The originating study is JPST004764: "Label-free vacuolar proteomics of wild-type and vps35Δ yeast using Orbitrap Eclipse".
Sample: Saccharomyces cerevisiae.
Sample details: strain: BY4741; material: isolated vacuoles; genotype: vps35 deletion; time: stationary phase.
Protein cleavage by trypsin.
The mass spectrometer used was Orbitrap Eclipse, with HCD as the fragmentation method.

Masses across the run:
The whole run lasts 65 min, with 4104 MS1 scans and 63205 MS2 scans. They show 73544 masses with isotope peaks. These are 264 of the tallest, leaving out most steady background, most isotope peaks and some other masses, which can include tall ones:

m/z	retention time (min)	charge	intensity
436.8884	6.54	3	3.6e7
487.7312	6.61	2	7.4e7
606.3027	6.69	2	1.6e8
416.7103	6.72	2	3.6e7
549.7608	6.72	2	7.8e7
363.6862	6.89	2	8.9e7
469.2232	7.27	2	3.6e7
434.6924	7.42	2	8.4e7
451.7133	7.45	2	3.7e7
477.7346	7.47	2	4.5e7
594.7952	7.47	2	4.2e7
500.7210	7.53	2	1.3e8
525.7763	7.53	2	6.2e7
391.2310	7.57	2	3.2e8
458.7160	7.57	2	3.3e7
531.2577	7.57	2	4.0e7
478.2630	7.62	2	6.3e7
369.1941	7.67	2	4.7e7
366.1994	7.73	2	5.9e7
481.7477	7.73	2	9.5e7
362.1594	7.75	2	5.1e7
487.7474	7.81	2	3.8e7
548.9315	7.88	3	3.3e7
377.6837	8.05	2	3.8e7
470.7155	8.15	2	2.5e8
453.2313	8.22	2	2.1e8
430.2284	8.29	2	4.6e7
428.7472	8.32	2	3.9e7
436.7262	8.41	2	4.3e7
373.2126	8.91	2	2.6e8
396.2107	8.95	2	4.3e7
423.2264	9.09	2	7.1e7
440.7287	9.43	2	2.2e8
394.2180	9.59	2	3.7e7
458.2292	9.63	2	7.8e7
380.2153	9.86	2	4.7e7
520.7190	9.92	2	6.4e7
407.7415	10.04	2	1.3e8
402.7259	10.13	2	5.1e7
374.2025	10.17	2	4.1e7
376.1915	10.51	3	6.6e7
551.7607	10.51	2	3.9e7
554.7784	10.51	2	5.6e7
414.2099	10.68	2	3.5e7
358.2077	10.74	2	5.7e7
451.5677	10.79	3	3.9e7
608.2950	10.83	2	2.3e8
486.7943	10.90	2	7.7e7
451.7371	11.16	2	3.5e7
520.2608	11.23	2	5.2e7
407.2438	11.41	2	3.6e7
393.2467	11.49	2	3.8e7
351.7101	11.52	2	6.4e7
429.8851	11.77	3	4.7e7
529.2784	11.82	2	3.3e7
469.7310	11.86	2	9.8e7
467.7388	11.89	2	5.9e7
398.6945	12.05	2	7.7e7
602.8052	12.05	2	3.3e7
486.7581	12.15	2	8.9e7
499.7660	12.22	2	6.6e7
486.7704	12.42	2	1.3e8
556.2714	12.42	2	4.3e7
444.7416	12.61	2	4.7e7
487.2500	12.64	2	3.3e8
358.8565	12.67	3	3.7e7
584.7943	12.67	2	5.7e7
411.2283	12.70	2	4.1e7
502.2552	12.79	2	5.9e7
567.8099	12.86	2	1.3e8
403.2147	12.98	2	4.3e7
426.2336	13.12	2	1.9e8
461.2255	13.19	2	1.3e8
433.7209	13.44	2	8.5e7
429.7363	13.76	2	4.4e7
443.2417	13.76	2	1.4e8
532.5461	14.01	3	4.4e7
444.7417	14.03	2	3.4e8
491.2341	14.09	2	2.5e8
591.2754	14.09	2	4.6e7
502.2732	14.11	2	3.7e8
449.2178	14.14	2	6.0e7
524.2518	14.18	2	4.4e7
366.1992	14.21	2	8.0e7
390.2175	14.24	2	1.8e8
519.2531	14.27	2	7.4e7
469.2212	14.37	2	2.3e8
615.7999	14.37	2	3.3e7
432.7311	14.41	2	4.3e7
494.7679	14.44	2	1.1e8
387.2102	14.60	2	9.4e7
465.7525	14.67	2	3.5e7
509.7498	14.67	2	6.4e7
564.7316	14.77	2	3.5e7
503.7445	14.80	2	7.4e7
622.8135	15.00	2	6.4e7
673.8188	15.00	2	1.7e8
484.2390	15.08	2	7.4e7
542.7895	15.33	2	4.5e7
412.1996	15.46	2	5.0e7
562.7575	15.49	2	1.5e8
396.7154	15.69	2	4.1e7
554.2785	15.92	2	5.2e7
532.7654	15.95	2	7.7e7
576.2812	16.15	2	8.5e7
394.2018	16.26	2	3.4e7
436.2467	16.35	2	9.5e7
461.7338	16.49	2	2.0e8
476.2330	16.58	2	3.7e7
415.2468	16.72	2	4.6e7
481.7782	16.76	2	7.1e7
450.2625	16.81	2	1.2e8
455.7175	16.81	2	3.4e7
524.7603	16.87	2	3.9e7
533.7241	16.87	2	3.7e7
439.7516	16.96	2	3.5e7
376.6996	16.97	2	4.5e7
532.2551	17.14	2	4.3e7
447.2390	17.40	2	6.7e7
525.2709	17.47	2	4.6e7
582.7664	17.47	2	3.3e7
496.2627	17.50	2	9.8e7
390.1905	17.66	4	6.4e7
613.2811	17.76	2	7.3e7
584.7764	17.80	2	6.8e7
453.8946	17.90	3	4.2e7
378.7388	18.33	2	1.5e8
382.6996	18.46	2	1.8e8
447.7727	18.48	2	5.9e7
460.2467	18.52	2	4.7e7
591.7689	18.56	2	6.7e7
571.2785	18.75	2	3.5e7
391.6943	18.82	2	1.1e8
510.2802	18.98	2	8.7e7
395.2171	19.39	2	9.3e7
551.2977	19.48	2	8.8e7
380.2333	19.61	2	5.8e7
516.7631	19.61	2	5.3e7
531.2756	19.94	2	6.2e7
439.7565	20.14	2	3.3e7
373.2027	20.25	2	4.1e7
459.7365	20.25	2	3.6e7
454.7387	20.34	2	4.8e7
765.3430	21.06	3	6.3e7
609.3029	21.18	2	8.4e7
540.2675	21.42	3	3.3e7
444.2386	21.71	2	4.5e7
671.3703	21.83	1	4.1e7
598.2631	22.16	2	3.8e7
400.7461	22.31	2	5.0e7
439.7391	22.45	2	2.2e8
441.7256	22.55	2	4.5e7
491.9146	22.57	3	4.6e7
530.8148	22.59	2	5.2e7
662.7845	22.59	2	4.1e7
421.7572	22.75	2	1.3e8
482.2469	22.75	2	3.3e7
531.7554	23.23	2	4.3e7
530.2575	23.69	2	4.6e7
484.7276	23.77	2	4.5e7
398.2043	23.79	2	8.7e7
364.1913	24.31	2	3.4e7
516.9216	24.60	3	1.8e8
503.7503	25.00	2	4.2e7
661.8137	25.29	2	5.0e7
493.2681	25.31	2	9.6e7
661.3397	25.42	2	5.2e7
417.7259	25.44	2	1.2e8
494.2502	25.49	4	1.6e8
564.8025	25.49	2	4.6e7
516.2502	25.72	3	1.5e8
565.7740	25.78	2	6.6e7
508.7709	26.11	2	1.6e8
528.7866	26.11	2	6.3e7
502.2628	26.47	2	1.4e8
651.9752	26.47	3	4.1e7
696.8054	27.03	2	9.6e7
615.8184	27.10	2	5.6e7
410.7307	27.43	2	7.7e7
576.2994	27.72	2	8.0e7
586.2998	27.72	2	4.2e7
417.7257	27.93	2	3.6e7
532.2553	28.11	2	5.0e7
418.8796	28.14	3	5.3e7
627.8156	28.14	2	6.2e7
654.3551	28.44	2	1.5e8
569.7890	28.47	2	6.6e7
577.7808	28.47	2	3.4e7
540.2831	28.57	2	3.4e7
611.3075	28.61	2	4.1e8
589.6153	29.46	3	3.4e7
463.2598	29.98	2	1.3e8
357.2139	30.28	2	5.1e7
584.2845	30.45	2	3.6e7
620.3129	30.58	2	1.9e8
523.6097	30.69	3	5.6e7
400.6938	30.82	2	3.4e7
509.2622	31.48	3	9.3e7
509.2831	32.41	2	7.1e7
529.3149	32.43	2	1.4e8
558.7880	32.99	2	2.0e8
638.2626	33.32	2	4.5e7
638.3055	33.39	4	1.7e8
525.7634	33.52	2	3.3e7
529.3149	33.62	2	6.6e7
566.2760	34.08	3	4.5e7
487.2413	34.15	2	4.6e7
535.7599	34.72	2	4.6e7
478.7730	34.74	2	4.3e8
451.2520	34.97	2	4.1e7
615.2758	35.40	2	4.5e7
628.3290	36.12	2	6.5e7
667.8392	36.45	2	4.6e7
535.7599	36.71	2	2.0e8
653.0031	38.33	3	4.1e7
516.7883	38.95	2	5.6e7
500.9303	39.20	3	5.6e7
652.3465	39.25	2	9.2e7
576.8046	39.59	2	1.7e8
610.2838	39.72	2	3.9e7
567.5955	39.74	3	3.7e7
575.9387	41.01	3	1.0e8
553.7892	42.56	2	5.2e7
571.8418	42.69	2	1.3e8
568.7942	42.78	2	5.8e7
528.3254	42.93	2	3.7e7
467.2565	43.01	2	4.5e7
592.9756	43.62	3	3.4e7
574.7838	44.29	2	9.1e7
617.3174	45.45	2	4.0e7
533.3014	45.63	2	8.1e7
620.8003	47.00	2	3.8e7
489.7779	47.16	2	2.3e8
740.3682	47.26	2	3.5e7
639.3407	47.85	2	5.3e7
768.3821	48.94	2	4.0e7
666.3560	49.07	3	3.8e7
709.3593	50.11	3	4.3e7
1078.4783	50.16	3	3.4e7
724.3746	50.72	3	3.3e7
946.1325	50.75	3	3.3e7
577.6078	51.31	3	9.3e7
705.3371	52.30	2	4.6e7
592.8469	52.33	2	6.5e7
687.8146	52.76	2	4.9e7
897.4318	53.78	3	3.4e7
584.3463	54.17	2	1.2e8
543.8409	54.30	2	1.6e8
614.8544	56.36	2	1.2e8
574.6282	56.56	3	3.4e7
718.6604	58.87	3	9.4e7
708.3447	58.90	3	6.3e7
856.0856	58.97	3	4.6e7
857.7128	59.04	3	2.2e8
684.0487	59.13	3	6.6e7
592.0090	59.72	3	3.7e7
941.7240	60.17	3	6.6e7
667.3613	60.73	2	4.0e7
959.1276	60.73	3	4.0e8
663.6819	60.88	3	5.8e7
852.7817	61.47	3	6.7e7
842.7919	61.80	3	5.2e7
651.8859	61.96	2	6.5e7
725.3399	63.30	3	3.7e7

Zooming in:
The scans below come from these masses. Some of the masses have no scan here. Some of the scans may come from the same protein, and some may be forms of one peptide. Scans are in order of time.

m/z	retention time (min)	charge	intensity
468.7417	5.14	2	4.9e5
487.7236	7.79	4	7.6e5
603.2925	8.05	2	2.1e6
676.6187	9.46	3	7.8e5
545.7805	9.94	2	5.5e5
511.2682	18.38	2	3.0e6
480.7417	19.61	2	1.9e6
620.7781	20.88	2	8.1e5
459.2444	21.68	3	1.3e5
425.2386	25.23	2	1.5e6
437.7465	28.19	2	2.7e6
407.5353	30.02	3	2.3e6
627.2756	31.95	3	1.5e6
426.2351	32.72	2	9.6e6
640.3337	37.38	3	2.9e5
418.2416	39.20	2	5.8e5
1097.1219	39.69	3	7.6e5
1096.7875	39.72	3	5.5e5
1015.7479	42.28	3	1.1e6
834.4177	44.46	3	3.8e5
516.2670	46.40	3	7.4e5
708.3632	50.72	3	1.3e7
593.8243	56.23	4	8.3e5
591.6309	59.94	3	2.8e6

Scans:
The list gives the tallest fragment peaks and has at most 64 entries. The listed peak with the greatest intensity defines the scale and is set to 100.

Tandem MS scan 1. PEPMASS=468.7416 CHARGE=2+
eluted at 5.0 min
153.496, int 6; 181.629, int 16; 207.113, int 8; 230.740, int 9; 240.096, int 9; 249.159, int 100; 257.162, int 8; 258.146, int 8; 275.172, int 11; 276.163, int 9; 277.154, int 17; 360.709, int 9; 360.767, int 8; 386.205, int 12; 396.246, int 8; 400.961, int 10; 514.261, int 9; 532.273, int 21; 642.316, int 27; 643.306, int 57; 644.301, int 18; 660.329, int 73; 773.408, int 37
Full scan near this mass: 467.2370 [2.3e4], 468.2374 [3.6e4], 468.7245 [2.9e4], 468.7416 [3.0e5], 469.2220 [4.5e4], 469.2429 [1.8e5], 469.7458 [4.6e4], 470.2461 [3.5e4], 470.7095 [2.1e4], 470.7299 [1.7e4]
Peak assignments:
ion	m/z
a2	249.159
y2-H2O	257.162
y2-NH3	258.146
y2	275.172
b2	277.154
y3-NH3	386.205
y4-H2O	514.261
y4	532.273
y5-H2O	642.316
y5-NH3	643.306
b5-H2O	644.301
y5	660.329
y6	773.408
Leading candidate: YLQEQQK
P(correct): 99%
Competing matches: nothing close
From: Casein kinase I homolog 1 (YCK1, P23291)

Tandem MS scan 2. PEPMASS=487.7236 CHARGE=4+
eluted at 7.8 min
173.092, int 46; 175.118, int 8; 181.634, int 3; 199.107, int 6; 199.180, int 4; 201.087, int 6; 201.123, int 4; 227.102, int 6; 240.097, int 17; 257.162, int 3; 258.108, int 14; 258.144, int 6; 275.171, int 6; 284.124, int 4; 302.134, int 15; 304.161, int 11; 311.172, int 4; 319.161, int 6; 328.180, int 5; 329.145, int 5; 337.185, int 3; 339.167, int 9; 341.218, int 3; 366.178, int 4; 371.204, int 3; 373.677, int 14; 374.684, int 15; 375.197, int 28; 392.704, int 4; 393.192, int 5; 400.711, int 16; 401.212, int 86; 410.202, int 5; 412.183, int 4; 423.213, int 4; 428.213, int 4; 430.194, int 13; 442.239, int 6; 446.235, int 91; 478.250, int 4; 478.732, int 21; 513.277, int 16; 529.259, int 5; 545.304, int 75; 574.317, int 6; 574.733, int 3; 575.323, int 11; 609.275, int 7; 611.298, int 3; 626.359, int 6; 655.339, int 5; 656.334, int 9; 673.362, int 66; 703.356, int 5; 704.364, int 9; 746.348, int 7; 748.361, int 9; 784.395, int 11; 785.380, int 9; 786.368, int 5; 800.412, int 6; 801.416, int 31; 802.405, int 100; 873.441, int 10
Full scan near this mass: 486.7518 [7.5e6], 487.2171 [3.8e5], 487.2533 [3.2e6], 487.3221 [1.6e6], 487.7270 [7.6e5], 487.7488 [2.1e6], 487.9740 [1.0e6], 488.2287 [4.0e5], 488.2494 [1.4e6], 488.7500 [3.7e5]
Peak assignments:
ion	m/z
b2	199.107
y3	371.204
y8^2	400.711
y4	442.239
y5	513.277
b10^2	574.733
y6	626.359
Leading candidate: TPEQHPNDDNSSLAASHK
P(correct): 90%
Competing matches: nothing close
From: Casein kinase I homolog 1 (YCK1, P23291)

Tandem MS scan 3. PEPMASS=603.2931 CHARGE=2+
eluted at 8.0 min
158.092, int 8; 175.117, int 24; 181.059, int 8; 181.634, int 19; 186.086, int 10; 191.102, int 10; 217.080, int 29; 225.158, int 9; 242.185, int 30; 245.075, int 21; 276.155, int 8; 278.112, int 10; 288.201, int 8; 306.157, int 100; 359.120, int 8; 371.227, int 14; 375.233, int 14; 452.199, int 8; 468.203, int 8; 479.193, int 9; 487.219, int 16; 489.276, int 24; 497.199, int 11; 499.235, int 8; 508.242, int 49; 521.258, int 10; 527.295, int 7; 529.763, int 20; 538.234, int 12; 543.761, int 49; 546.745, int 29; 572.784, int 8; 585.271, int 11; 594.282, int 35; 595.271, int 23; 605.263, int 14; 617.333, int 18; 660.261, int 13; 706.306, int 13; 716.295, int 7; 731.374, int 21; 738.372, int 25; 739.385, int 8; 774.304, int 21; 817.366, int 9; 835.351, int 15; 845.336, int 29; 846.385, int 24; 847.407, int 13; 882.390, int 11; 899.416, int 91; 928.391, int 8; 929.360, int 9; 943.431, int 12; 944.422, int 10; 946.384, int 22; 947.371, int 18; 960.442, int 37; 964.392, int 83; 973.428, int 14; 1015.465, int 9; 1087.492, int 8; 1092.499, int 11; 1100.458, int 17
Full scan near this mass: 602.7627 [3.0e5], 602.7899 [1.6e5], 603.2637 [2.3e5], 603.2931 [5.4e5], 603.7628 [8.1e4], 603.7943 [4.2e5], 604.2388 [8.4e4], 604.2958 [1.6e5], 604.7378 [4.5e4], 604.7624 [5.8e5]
Peak assignments:
ion	m/z
y2	191.102
b2-NH3	225.158
b2	242.185
b3	371.227
y4	468.203
int. EETH	497.199
b8-H2O^2	499.235
b8^2	508.242
y9-NH3^2	538.234
b9^2	543.761
y9^2	546.745
prec-H2O^2	594.282
y5	605.263
y6	706.306
b6	738.372
y7	835.351
y8-H2O	946.384
y8-NH3	947.371
y8	964.392
b8	1015.465
y9	1092.499
Leading candidate: LKEETHYNAT
P(correct): 99%
Competing matches: nothing close
From: Endoplasmic reticulum junction formation protein lunapark (LNP1, P38878)

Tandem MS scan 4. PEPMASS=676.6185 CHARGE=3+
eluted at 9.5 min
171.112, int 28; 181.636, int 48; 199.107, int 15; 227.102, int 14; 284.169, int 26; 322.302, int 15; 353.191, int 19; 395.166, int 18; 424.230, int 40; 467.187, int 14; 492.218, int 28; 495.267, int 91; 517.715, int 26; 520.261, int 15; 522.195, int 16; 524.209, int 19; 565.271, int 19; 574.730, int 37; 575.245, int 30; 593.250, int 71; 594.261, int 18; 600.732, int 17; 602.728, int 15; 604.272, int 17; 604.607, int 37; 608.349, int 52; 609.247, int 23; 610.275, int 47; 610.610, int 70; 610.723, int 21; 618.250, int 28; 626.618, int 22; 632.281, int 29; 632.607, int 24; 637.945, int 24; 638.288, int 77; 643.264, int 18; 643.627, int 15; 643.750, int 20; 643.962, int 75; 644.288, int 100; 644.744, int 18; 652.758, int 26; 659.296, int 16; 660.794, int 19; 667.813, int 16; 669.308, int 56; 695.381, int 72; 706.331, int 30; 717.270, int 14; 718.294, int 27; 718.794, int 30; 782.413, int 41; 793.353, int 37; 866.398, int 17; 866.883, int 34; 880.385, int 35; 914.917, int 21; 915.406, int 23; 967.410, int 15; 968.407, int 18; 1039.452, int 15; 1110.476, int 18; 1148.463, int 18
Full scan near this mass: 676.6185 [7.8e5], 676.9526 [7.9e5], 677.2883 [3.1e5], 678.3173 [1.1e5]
Compared with scan 2, the neutral mass is about 79.97 Da heavier. The peaks in common include scan 2's b2 and b10^2. Shifted by that mass: that scan's y5 to 593.250, y6 to 706.331.
Peak assignments:
ion	m/z
a2	171.112
b2	199.107
int. PE	227.102
y2	284.169
y3-H3PO4	353.191
int. EQH	395.166
y4-H3PO4	424.230
int. PEQH	492.218
y5-H3PO4	495.267
b9^2	517.715
b10^2	574.730
y5-H2O	575.245
y5	593.250
y6-H3PO4	608.349
b11-H2O^2	609.247
b11^2	618.250
prec-H3PO4^3	643.962
b12-H2O^2	652.758
y13-H3PO4^2	669.308
y7-H3PO4	695.381
y6	706.331
b13^2	718.294
b13^2 isotope	718.794
y8-H3PO4	782.413
y7	793.353
y16-H3PO4^2	866.398
y8	880.385
y17-H3PO4^2	914.917
b10	1148.463
Leading candidate: TPEQHPNDDNSSLAAS(ph)HK
P(correct): 85%
Competing matches: nothing close
From: Casein kinase I homolog 1 (YCK1, P23291)

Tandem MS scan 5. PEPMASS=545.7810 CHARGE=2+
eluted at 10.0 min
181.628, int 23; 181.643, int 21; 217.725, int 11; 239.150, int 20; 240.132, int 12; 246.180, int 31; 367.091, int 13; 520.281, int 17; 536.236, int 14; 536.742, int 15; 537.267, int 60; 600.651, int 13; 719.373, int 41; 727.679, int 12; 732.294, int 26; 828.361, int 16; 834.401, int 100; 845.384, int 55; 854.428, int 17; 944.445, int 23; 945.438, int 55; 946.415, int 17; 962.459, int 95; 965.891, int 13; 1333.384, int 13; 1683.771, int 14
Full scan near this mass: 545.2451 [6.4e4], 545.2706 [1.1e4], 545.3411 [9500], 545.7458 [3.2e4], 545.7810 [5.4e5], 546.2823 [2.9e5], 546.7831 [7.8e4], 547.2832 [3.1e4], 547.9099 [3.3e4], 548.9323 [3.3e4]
Peak assignments: no assignments
Leading candidate: no confident match

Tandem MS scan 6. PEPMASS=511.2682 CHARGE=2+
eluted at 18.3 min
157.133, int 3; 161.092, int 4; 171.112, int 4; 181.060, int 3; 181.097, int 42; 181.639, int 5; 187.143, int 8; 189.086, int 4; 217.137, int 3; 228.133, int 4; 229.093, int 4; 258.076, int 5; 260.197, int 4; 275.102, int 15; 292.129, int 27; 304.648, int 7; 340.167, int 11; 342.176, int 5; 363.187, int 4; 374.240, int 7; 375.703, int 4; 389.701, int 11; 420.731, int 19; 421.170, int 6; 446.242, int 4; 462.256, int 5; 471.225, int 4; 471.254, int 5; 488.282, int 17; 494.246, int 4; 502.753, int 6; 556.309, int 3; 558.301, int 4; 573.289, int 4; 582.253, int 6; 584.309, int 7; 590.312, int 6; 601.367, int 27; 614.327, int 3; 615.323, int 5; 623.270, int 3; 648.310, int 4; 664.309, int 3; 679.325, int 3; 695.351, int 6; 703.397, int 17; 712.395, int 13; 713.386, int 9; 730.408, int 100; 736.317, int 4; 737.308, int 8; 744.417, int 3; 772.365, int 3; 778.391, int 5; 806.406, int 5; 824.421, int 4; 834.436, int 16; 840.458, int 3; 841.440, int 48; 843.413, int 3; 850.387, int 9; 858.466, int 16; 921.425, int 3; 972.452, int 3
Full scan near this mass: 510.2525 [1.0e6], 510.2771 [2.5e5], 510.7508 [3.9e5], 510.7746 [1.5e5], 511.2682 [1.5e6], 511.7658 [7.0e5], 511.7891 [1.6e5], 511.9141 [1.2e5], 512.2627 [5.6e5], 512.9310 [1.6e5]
Peak assignments:
ion	m/z
int. LN	228.133
int. NN	229.093
y2	260.197
b2-NH3	275.102
b2	292.129
int. LNN	342.176
y3	374.240
y7-H2O^2	420.731
b3	421.170
y4-NH3	471.254
y4	488.282
prec-NH3^2	502.753
y5	601.367
y6-H2O	712.395
y6-NH3	713.386
y6	730.408
y7-H2O	840.458
y7-NH3	841.440
y7	858.466
Leading candidate: YQELNNLK
P(correct): 99%
Competing matches: nothing close
From: Endoplasmic reticulum junction formation protein lunapark (LNP1, P38878)
Another precursor seems to contribute: STMLQVSEK (2+), giving b2 189.086, y3 363.187, y4 462.256, y5 590.312, y6 703.397, y7 834.436

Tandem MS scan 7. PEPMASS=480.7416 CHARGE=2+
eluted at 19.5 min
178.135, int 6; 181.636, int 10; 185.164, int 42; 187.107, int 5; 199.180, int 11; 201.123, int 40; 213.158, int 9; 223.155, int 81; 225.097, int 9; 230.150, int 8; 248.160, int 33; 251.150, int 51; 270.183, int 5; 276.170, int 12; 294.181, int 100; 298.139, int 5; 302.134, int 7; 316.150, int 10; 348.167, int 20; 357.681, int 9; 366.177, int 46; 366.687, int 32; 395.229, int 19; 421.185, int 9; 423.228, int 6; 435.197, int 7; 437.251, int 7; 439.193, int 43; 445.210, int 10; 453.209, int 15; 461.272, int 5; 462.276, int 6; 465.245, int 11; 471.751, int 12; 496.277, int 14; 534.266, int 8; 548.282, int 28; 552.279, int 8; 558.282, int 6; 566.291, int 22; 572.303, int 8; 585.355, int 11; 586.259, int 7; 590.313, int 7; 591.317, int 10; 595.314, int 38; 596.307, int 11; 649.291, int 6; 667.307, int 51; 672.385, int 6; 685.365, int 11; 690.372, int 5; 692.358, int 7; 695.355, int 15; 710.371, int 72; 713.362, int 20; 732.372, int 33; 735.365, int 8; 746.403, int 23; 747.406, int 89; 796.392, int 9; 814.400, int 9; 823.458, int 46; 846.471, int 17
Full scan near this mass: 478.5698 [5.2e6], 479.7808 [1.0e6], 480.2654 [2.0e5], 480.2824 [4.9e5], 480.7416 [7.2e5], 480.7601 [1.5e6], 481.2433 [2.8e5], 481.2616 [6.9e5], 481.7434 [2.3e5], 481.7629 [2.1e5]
Peak assignments:
ion	m/z
a2	201.123
y2-H2O	276.170
y2	294.181
int. SVD	302.134
b3-H2O	348.167
y6-H2O^2	357.681
b3	366.177
y6^2	366.687
y7^2	423.228
b4-H2O	435.197
int. LHSV	437.251
int. HSVD	439.193
b4	453.209
b5-H2O	534.266
b5	552.279
y5	595.314
b6-H2O	649.291
b6	667.307
y6	732.372
Leading candidate: DLHSVDFK
P(correct): 99%
Competing matches: nothing close
From: Protein SLM4 (SLM4, P38247)

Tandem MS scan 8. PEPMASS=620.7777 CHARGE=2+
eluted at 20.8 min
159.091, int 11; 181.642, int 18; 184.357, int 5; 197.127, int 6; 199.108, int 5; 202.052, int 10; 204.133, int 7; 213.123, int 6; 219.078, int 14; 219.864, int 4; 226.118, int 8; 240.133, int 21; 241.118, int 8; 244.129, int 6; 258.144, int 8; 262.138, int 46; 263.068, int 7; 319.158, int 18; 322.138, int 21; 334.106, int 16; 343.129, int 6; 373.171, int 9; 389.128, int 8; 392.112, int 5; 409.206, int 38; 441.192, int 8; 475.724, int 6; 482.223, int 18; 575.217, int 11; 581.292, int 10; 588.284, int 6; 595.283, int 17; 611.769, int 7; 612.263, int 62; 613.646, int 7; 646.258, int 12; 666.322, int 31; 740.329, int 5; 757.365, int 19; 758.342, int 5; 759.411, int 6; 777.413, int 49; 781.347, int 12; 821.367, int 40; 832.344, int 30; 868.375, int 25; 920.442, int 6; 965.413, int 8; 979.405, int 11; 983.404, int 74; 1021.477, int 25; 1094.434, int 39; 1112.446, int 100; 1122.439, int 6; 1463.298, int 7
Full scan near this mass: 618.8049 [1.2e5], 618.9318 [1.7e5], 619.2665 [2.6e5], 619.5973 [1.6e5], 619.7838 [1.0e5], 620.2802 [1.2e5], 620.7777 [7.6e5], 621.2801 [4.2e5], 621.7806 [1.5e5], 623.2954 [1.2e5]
Peak assignments:
ion	m/z
imm W	159.091
b2-H2O	240.133
b2-NH3	241.118
y2-H2O	244.129
b2	258.144
y2	262.138
b3	373.171
int. DSDA	389.128
y3	409.206
b5	575.217
y4	595.283
prec-H2O^2	611.769
prec-NH3^2	612.263
b6	646.258
y5	666.322
y6	781.347
b7	832.344
y7	868.375
b8	979.405
y8	983.404
b9	1094.434
y9	1112.446
Leading candidate: KEDSDAWFDK
P(correct): 99%
Competing matches: nothing close
From: Endoplasmic reticulum junction formation protein lunapark (LNP1, P38878)

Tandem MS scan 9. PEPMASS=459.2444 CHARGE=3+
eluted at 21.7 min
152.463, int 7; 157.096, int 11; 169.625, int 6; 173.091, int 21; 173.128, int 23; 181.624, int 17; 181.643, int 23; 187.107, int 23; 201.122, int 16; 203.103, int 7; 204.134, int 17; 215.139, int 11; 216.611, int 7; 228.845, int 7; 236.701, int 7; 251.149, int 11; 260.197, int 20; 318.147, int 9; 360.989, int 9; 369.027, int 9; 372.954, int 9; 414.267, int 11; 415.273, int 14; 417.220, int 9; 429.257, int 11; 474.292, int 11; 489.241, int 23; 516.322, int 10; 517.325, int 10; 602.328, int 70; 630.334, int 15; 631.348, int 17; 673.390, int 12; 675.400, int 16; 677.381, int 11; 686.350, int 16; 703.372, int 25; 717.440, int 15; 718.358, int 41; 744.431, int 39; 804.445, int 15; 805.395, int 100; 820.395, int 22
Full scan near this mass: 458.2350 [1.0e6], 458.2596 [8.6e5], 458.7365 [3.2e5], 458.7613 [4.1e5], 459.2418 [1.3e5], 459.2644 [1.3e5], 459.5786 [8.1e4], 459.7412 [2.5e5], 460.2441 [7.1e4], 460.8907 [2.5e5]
Peak assignments: no assignments
Leading candidate: unassigned

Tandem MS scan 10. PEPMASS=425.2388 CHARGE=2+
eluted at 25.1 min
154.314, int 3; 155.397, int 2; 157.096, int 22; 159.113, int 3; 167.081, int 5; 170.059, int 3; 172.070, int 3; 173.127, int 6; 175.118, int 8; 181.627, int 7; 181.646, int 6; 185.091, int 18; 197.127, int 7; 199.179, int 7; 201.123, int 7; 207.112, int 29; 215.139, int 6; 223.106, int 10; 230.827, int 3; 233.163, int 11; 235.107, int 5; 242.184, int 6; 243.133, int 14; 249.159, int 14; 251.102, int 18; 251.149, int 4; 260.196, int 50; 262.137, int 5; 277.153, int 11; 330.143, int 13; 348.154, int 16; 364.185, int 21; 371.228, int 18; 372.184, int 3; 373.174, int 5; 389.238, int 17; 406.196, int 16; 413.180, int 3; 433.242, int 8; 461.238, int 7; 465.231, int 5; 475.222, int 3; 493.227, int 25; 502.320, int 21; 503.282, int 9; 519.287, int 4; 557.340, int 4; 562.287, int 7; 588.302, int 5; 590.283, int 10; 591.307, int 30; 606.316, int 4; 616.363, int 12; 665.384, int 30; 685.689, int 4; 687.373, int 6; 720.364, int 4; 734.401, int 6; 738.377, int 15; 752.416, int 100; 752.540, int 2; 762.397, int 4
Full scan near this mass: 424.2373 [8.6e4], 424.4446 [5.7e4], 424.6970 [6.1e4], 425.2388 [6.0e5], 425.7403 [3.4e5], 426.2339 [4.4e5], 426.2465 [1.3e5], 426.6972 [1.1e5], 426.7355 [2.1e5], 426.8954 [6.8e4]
Peak assignments:
ion	m/z
a2	157.096
b2-H2O	167.081
b2	185.091
int. IE-CO	215.139
int. SY-CO	223.106
y2-H2O	242.184
int. IE	243.133
int. YI-CO	249.159
int. SY	251.102
y2	260.196
int. YI	277.153
b3-H2O	330.143
b3	348.154
int. SYI	364.185
y3-H2O	371.228
y3	389.238
int. YIE	406.196
a4	433.242
b4	461.238
int. SYIE	493.227
y4	502.320
a5	562.287
b5	590.283
y5	665.384
y6-H2O	734.401
y6	752.416
Leading candidate: PSYIELK
P(correct): 98%
Competing matches: nothing close
From: Co-chaperone protein SBA1 (SBA1, P28707)

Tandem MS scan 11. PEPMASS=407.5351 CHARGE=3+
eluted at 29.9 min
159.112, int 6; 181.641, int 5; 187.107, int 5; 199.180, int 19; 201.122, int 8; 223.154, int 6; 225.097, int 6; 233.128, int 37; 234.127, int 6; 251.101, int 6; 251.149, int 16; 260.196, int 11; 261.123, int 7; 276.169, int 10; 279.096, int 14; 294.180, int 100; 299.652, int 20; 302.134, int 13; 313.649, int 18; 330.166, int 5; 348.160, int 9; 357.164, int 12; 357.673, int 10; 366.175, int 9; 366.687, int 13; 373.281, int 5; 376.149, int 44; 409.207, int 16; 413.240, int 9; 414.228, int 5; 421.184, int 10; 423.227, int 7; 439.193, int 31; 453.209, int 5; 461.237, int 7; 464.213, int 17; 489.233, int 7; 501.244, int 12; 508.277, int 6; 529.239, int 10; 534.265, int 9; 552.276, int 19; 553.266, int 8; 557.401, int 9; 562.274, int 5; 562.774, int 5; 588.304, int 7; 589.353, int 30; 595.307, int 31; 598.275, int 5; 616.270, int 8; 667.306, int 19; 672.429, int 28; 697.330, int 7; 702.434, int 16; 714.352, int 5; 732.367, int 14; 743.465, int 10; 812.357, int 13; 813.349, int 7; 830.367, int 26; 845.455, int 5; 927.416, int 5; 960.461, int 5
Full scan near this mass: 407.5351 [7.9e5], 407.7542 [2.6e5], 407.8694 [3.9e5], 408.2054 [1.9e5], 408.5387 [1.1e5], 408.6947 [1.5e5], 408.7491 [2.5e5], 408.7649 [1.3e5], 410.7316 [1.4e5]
Relative to scan 7, this peptide measures about 260.11 Da heavier. Recurring here: that scan's y2, y5, y6, y6^2 and y7^2. Moved by the same mass: that scan's b6 to 927.416 (b8 here).
Peak assignments:
ion	m/z
int. SV-CO	159.112
int. SV	187.107
int. LH-CO	223.154
int. HS	225.097
a2	233.128
int. YD-CO	251.101
int. LH	251.149
b2	261.123
y2-H2O	276.169
int. YD	279.096
y2	294.180
int. SVD	302.134
b5^2	313.649
b6^2	357.164
int. DLH	366.175
y6^2	366.687
b3	376.149
y3	409.207
y7^2	423.227
int. HSVD	439.193
int. DLHS	453.209
a4	461.237
b8^2	464.213
b4	489.233
y4	508.277
int. YDLH	529.239
y9-H2O^2	553.266
y9^2	562.274
y9^2 isotope	562.774
y5	595.307
y6-H2O	714.352
y6	732.367
y7	845.455
b8	927.416
Leading candidate: PYDLHSVDFK
P(correct): 99%
Competing matches: nothing close
From: Protein SLM4 (SLM4, P38247)

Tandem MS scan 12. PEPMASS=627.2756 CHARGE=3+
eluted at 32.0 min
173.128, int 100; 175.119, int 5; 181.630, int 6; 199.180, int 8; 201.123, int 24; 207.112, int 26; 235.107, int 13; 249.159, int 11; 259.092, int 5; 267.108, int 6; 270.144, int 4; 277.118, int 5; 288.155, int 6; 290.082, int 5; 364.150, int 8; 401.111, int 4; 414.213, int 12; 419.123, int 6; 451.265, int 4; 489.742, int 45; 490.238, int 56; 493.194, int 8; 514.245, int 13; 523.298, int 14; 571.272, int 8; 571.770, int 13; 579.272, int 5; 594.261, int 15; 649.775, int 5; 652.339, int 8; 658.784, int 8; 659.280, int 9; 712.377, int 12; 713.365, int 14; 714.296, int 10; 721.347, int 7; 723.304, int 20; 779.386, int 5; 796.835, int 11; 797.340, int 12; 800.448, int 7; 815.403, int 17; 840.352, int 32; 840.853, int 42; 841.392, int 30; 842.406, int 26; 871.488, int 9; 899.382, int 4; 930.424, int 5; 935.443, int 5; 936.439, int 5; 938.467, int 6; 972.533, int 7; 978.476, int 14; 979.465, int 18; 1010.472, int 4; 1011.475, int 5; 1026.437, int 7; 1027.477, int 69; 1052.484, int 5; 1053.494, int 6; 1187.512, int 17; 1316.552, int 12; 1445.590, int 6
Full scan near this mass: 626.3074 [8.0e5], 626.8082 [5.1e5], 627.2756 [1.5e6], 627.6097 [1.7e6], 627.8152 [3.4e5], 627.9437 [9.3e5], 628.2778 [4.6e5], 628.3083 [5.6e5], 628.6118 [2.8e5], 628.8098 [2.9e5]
Peak assignments:
ion	m/z
a2	173.128
b2	201.123
int. SF-CO	207.112
int. SF	235.107
int. EE	259.092
b3-H2O	270.144
int. FE	277.118
b3	288.155
int. EC(cam)	290.082
int. SFE	364.150
int. EEC(cam)-H2O	401.111
int. EEC(cam)	419.123
int. SFEE	493.194
y8^2	514.245
y4	523.298
y9^2	594.261
y10-H2O^2	649.775
y5	652.339
y10^2	658.784
y10^2 isotope	659.280
y11-H2O^2	714.296
y11^2	723.304
y12^2	796.835
y12^2 isotope	797.340
y6	815.403
y13^2	840.352
y13^2 isotope	840.853
y7	930.424
y8	1027.477
y9	1187.512
y10	1316.552
y11	1445.590
Leading candidate: SLSFEEC(cam)PDYEGYRK
P(correct): 99%
Competing matches: nothing close
From: Casein kinase I homolog 1 (YCK1, P23291)

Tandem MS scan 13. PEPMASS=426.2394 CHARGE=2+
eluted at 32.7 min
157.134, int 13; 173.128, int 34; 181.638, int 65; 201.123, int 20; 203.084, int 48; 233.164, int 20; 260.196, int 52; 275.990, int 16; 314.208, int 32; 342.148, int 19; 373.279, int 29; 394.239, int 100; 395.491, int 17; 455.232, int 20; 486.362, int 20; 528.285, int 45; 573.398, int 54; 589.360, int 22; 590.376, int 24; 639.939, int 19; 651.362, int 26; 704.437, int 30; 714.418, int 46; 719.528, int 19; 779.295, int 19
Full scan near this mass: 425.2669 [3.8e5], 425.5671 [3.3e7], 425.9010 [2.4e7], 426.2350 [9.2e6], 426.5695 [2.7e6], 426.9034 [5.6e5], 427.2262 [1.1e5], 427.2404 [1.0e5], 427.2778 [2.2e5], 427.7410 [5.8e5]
Peak assignments:
ion	m/z
y2	260.196
int. SLL	314.208
y3	373.279
prec-CH4SO^2	394.239
y4	486.362
b5-CH4SO	528.285
y5	573.398
y6	704.437
Leading candidate: M(ox)MSLLIK
P(correct): 98%
Competing matches: nothing close
From: Protein SLM4 (SLM4, P38247)

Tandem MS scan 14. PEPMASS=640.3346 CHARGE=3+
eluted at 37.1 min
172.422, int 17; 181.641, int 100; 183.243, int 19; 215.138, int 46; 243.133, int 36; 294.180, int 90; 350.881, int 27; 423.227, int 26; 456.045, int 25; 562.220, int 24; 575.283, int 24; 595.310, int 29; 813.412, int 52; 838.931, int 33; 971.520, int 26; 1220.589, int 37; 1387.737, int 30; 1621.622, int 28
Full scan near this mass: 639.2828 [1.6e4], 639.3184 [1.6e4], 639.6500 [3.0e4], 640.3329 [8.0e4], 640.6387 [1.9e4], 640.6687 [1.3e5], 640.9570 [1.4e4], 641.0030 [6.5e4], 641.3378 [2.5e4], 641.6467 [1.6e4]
Relative to scan 11, this peptide measures about 698.40 Da heavier. Shared peaks include scan 11's y2, y5 and y7^2. Moved by the same mass, divided by the ion's charge: that scan's b8^2 to 813.412 (b14^2 here).
Peak assignments:
ion	m/z
a2	215.138
b2	243.133
y2	294.180
y7^2	423.227
y5	595.310
b14^2	813.412
y14^2	838.931
y10	1220.589
Leading candidate: LENTLKPYDLHSVDFK
P(correct): 90%
Competing matches: nothing close
From: Protein SLM4 (SLM4, P38247)

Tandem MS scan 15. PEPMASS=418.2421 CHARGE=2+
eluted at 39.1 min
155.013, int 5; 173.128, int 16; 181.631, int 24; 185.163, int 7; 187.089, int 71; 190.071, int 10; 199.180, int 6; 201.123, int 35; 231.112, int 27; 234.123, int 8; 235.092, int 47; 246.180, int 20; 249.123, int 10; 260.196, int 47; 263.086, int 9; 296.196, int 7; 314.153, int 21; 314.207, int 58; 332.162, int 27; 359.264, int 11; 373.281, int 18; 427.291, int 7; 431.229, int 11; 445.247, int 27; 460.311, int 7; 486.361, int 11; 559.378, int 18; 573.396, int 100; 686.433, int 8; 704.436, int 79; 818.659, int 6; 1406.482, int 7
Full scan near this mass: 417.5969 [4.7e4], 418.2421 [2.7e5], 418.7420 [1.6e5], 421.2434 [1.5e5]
Compared with scan 13, this peptide measures about 15.99 Da lighter. Shared peaks include that scan's y2, y3, y4, y5 and y6.
Peak assignments:
ion	m/z
int. SL-CO	173.128
int. SL	201.123
a2	235.092
y2	260.196
b2	263.086
int. SLL-H2O	296.196
int. MSL-H2O	314.153
int. SLL	314.207
int. MSL	332.162
y3	373.281
int. SLLI	427.291
int. MSLL	445.247
y4	486.361
y5	573.396
y6-H2O	686.433
y6	704.436
Leading candidate: MMSLLIK
P(correct): 99%
Competing matches: nothing close
From: Protein SLM4 (SLM4, P38247)

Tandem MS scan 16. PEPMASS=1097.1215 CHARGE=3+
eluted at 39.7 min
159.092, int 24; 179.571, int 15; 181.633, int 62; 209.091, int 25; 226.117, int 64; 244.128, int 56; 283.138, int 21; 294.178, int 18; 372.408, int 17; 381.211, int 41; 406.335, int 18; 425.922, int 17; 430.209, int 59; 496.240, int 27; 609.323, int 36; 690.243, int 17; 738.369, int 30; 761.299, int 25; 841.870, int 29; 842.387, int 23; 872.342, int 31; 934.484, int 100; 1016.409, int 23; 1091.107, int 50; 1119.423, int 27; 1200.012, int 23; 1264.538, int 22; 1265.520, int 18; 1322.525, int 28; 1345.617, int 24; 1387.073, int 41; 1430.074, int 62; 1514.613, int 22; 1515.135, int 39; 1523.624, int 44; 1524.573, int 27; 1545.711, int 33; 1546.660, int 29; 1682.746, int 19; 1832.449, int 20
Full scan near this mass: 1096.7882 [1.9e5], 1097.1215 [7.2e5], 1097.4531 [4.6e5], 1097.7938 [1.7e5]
Peak assignments:
ion	m/z
imm W	159.092
b2-H2O	226.117
b2	244.128
y2	294.178
y3	381.211
b3	430.209
y4	496.240
y5	609.323
y6	738.369
b6	761.299
y14^2	841.870
b14^2	872.342
y8	934.484
b17^2	1016.409
prec-NH3^3	1091.107
b9	1119.423
y20^2	1200.012
y21^2	1264.538
y24^2	1430.074
y25-NH3^2	1514.613
y13	1545.711
y14	1682.746
Leading candidate: DKWSEDENDTEEQHSNSC(cam)YPVEIDSFK as its M+1 isotope
P(correct): 99%
Competing matches: nothing close
From: Protein SLM4 (SLM4, P38247)

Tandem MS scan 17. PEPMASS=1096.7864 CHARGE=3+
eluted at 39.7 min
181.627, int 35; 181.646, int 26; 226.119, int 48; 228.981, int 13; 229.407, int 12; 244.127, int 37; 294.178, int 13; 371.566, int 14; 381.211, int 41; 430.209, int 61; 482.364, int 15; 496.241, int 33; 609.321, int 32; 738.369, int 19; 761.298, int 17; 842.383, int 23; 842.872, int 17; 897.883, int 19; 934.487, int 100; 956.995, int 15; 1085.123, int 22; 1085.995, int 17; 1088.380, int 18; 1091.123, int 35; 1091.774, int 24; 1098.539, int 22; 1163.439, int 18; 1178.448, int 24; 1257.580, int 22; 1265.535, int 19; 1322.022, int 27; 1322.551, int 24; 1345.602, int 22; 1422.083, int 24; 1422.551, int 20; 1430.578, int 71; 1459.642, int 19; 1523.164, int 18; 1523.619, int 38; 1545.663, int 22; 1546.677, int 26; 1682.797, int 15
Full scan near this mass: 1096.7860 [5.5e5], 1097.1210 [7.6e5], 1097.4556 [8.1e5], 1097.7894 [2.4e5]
Peak assignments:
ion	m/z
b2-H2O	226.119
b2	244.127
y2	294.178
y3	381.211
b3	430.209
y4	496.241
y5	609.321
y6	738.369
b6	761.298
y8	934.487
prec-NH3^3	1091.123
y10	1257.580
y22^2	1322.022
y13	1545.663
y13 isotope	1546.677
Leading candidate: DKWSEDENDTEEQHSNSC(cam)YPVEIDSFK
P(correct): 90%
Competing matches: nothing close
From: Protein SLM4 (SLM4, P38247)

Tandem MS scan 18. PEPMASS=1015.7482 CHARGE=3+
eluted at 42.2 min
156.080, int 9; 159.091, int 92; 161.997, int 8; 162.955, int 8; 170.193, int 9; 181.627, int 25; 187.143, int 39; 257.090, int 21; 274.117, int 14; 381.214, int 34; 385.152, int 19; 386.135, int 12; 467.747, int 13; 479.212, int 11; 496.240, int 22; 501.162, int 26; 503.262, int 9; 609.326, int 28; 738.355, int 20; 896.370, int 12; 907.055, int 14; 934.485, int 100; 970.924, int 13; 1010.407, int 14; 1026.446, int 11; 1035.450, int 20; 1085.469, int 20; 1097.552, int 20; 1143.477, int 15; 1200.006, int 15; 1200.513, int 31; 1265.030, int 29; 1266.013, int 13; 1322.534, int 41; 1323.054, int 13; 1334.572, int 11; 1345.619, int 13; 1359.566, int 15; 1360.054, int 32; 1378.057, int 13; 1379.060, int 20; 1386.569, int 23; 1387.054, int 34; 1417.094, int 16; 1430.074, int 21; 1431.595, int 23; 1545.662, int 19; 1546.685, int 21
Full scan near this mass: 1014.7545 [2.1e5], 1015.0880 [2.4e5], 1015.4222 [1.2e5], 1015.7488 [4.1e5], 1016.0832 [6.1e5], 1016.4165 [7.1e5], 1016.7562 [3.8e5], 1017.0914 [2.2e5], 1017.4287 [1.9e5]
Relative to scan 17, the neutral mass is about 243.11 Da lighter. Recurring here: scan 17's y3, y4, y5, y6, y8 and y13.
Peak assignments:
ion	m/z
imm W	159.091
b2	274.117
y3	381.214
b3-H2O	385.152
y8^2	467.747
y4-NH3	479.212
y4	496.240
y5	609.326
y6	738.355
y8	934.485
y17-NH3^2	1026.446
y18^2	1085.469
y9	1097.552
y20^2	1200.006
y20^2 isotope	1200.513
y23-NH3^2	1378.057
y23^2	1386.569
y24^2	1430.074
y13	1545.662
Leading candidate: WSEDENDTEEQHSNSC(cam)YPVEIDSFK
P(correct): 90%
Competing matches: nothing close
From: Protein SLM4 (SLM4, P38247)

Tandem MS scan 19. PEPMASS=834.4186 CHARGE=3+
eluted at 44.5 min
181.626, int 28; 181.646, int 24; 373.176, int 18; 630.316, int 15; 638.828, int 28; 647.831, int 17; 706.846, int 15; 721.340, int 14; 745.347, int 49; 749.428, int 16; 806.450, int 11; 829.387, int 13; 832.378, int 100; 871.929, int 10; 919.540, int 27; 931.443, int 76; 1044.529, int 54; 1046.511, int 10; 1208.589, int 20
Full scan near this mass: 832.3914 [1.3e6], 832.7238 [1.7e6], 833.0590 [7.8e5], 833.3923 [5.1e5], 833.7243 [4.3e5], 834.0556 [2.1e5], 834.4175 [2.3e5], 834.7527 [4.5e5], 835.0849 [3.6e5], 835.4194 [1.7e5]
Peak assignments:
ion	m/z
y6^2	373.176
b12-H2O^2	638.828
b12^2	647.831
y6	745.347
b7	749.428
b8	806.450
y7	832.378
b9	919.540
y8	931.443
y9	1044.529
Leading candidate: QLLHSAVGLC(cam)NTYLVSPEQSER
P(correct): 90%
Competing matches: nothing close
From: Bud site selection protein RAX1 (RAX1, Q08760)

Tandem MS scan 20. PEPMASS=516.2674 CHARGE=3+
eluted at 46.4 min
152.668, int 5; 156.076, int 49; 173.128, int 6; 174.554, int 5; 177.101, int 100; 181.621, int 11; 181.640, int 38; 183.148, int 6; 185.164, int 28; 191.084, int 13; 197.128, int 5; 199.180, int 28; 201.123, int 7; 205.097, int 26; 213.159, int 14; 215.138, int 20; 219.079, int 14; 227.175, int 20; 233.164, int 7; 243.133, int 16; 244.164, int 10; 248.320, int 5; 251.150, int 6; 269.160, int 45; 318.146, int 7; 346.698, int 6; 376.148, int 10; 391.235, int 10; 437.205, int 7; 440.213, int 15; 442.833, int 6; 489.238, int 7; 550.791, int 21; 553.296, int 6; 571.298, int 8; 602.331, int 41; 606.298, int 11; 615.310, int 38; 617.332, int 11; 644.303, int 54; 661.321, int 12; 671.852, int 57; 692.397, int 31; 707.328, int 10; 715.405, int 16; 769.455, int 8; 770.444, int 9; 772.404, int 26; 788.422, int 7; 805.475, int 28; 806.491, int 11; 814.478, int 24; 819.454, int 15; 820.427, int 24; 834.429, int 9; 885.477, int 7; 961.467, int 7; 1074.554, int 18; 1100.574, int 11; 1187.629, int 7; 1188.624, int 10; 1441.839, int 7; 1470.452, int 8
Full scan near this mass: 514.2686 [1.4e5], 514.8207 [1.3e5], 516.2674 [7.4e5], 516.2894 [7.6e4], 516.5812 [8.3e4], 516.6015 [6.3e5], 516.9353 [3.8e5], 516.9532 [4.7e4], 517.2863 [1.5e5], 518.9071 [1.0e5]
Peak assignments:
ion	m/z
y1	156.076
a2	177.101
int. TL-H2O	197.128
b2	205.097
int. TL	215.138
int. LE	243.133
y2-H2O	251.150
y2	269.160
int. PYD	376.148
y9^2	550.791
y10-H2O^2	606.298
y10^2	615.310
y5	644.303
y11^2	671.852
y6	772.404
y7	885.477
y9	1100.574
Leading candidate: GFLENTLKPYDLH
P(correct): 99%
Competing matches: nothing close
From: Protein SLM4 (SLM4, P38247)

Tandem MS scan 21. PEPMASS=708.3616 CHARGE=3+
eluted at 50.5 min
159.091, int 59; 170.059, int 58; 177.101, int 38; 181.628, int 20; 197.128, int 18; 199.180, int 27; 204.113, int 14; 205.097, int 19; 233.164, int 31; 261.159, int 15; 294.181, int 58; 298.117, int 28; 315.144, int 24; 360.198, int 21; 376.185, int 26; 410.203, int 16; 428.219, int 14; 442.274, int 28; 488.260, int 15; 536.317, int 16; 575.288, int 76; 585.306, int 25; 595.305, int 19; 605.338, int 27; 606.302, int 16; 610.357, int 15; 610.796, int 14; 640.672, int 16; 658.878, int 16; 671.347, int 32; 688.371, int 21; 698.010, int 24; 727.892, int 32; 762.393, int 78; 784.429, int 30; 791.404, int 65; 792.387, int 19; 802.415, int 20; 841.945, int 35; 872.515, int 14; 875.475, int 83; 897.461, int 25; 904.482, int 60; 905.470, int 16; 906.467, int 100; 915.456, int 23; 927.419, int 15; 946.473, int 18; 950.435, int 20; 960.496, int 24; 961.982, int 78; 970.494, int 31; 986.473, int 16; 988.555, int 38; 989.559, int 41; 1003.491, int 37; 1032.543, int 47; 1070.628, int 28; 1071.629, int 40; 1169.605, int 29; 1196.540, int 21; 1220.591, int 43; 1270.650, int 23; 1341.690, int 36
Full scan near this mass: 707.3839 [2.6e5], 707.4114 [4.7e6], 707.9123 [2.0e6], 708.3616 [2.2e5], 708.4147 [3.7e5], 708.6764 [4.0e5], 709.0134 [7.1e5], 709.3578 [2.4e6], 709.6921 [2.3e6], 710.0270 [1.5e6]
Against scan 14, this peptide measures about 204.08 Da heavier. The peaks in common include that scan's y2, y5 and y10. Shifted by that mass, divided by the ion's charge: scan 14's b14^2 to 915.456 (b16^2 here).
Peak assignments:
ion	m/z
a2	177.101
b2	205.097
y2	294.181
y5	595.305
y10^2	610.796
b16^2	915.456
y10	1220.591
Leading candidate: GFLENTLKPYDLHSVDFK
P(correct): 90%
Competing matches: nothing close
From: Protein SLM4 (SLM4, P38247)
Another precursor seems to contribute: FLDLSSEISEGGSNLSQGQR (3+), giving b2 261.159, y3 360.198, b3 376.185, y4 488.260, y5 575.288, y6 688.371, y7 802.415, y9 946.473, y10 1003.491

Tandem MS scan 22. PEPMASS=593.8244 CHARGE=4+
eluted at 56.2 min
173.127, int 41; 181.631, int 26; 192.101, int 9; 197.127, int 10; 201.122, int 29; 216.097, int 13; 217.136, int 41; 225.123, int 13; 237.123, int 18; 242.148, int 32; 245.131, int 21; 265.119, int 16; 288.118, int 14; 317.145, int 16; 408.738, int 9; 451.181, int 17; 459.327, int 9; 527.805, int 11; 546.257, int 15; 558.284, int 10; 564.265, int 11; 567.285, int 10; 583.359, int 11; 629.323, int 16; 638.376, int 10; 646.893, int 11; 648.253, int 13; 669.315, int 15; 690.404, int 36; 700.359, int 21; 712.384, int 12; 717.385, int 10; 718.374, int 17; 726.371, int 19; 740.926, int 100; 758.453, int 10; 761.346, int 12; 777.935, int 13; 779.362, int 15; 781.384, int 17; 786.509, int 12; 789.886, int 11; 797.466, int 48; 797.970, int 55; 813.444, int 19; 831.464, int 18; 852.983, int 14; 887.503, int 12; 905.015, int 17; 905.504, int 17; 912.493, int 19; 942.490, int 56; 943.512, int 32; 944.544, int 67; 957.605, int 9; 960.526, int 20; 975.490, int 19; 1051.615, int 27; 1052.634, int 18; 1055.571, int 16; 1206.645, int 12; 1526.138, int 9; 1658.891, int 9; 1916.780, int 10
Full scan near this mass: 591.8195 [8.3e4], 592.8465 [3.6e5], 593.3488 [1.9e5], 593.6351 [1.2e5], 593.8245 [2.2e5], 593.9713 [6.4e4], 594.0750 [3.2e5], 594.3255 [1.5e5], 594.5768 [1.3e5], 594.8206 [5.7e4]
Peak assignments:
ion	m/z
a2	237.123
b2	265.119
int. TAD	288.118
int. TSQ	317.145
b4	451.181
y4	459.327
b5-H2O	546.257
b5	564.265
y11-NH3^2	638.376
y11^2	646.893
y12^2	690.404
y13^2	740.926
b7-H2O	761.346
b7	779.362
y7	786.509
y14^2	797.466
y14^2 isotope	797.970
y15-NH3^2	852.983
y16^2	905.015
b9-H2O	975.490
y9	1051.615
Leading candidate: YTADLSQITSQIHQLDVALKK
P(correct): 99%
Competing matches: nothing close
From: Endoplasmic reticulum junction formation protein lunapark (LNP1, P38878)

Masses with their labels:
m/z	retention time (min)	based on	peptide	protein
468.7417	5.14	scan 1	YLQEQQK	YCK1
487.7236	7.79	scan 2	TPEQHPNDDNSSLAASHK	YCK1
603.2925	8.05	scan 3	LKEETHYNAT	LNP1
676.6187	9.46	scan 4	TPEQHPNDDNSSLAAS(ph)HK	YCK1
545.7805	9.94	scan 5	unknown	-
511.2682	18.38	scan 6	YQELNNLK	LNP1
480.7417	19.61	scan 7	DLHSVDFK	SLM4
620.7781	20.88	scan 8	KEDSDAWFDK	LNP1
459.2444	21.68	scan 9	unknown	-
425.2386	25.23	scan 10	PSYIELK	SBA1
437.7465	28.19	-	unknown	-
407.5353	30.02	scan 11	PYDLHSVDFK	SLM4
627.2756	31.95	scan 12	SLSFEEC(cam)PDYEGYRK	YCK1
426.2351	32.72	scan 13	M(ox)MSLLIK	SLM4
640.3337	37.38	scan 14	LENTLKPYDLHSVDFK	SLM4
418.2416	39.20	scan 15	MMSLLIK	SLM4
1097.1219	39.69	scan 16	DKWSEDENDTEEQHSNSC(cam)YPVEIDSFK as its M+1 isotope	SLM4
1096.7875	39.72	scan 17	DKWSEDENDTEEQHSNSC(cam)YPVEIDSFK	SLM4
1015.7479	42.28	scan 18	WSEDENDTEEQHSNSC(cam)YPVEIDSFK	SLM4
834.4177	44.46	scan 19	QLLHSAVGLC(cam)NTYLVSPEQSER	RAX1
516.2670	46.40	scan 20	GFLENTLKPYDLH	SLM4
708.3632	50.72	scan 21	GFLENTLKPYDLHSVDFK	SLM4
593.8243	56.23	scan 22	YTADLSQITSQIHQLDVALKK	LNP1
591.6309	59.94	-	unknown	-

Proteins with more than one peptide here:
- Scans 1, 2, 4 and 12: 3 peptides of Casein kinase I homolog 1 (YCK1, P23291). These scans cover residues 319-333, 444-450 and 512-529 of its 538 residues.
- Scans 3, 6, 8 and 22: 4 peptides of Endoplasmic reticulum junction formation protein lunapark (LNP1, P38878). These scans cover residues 22-42, 127-136, 165-172 and 189-198 of its 278 residues.
- Scans 7, 11, 13, 14, 15, 16, 17, 18, 20 and 21: 8 peptides of Protein SLM4 (SLM4, P38247). These scans cover residues 11-28 and 71-104 of its 162 residues.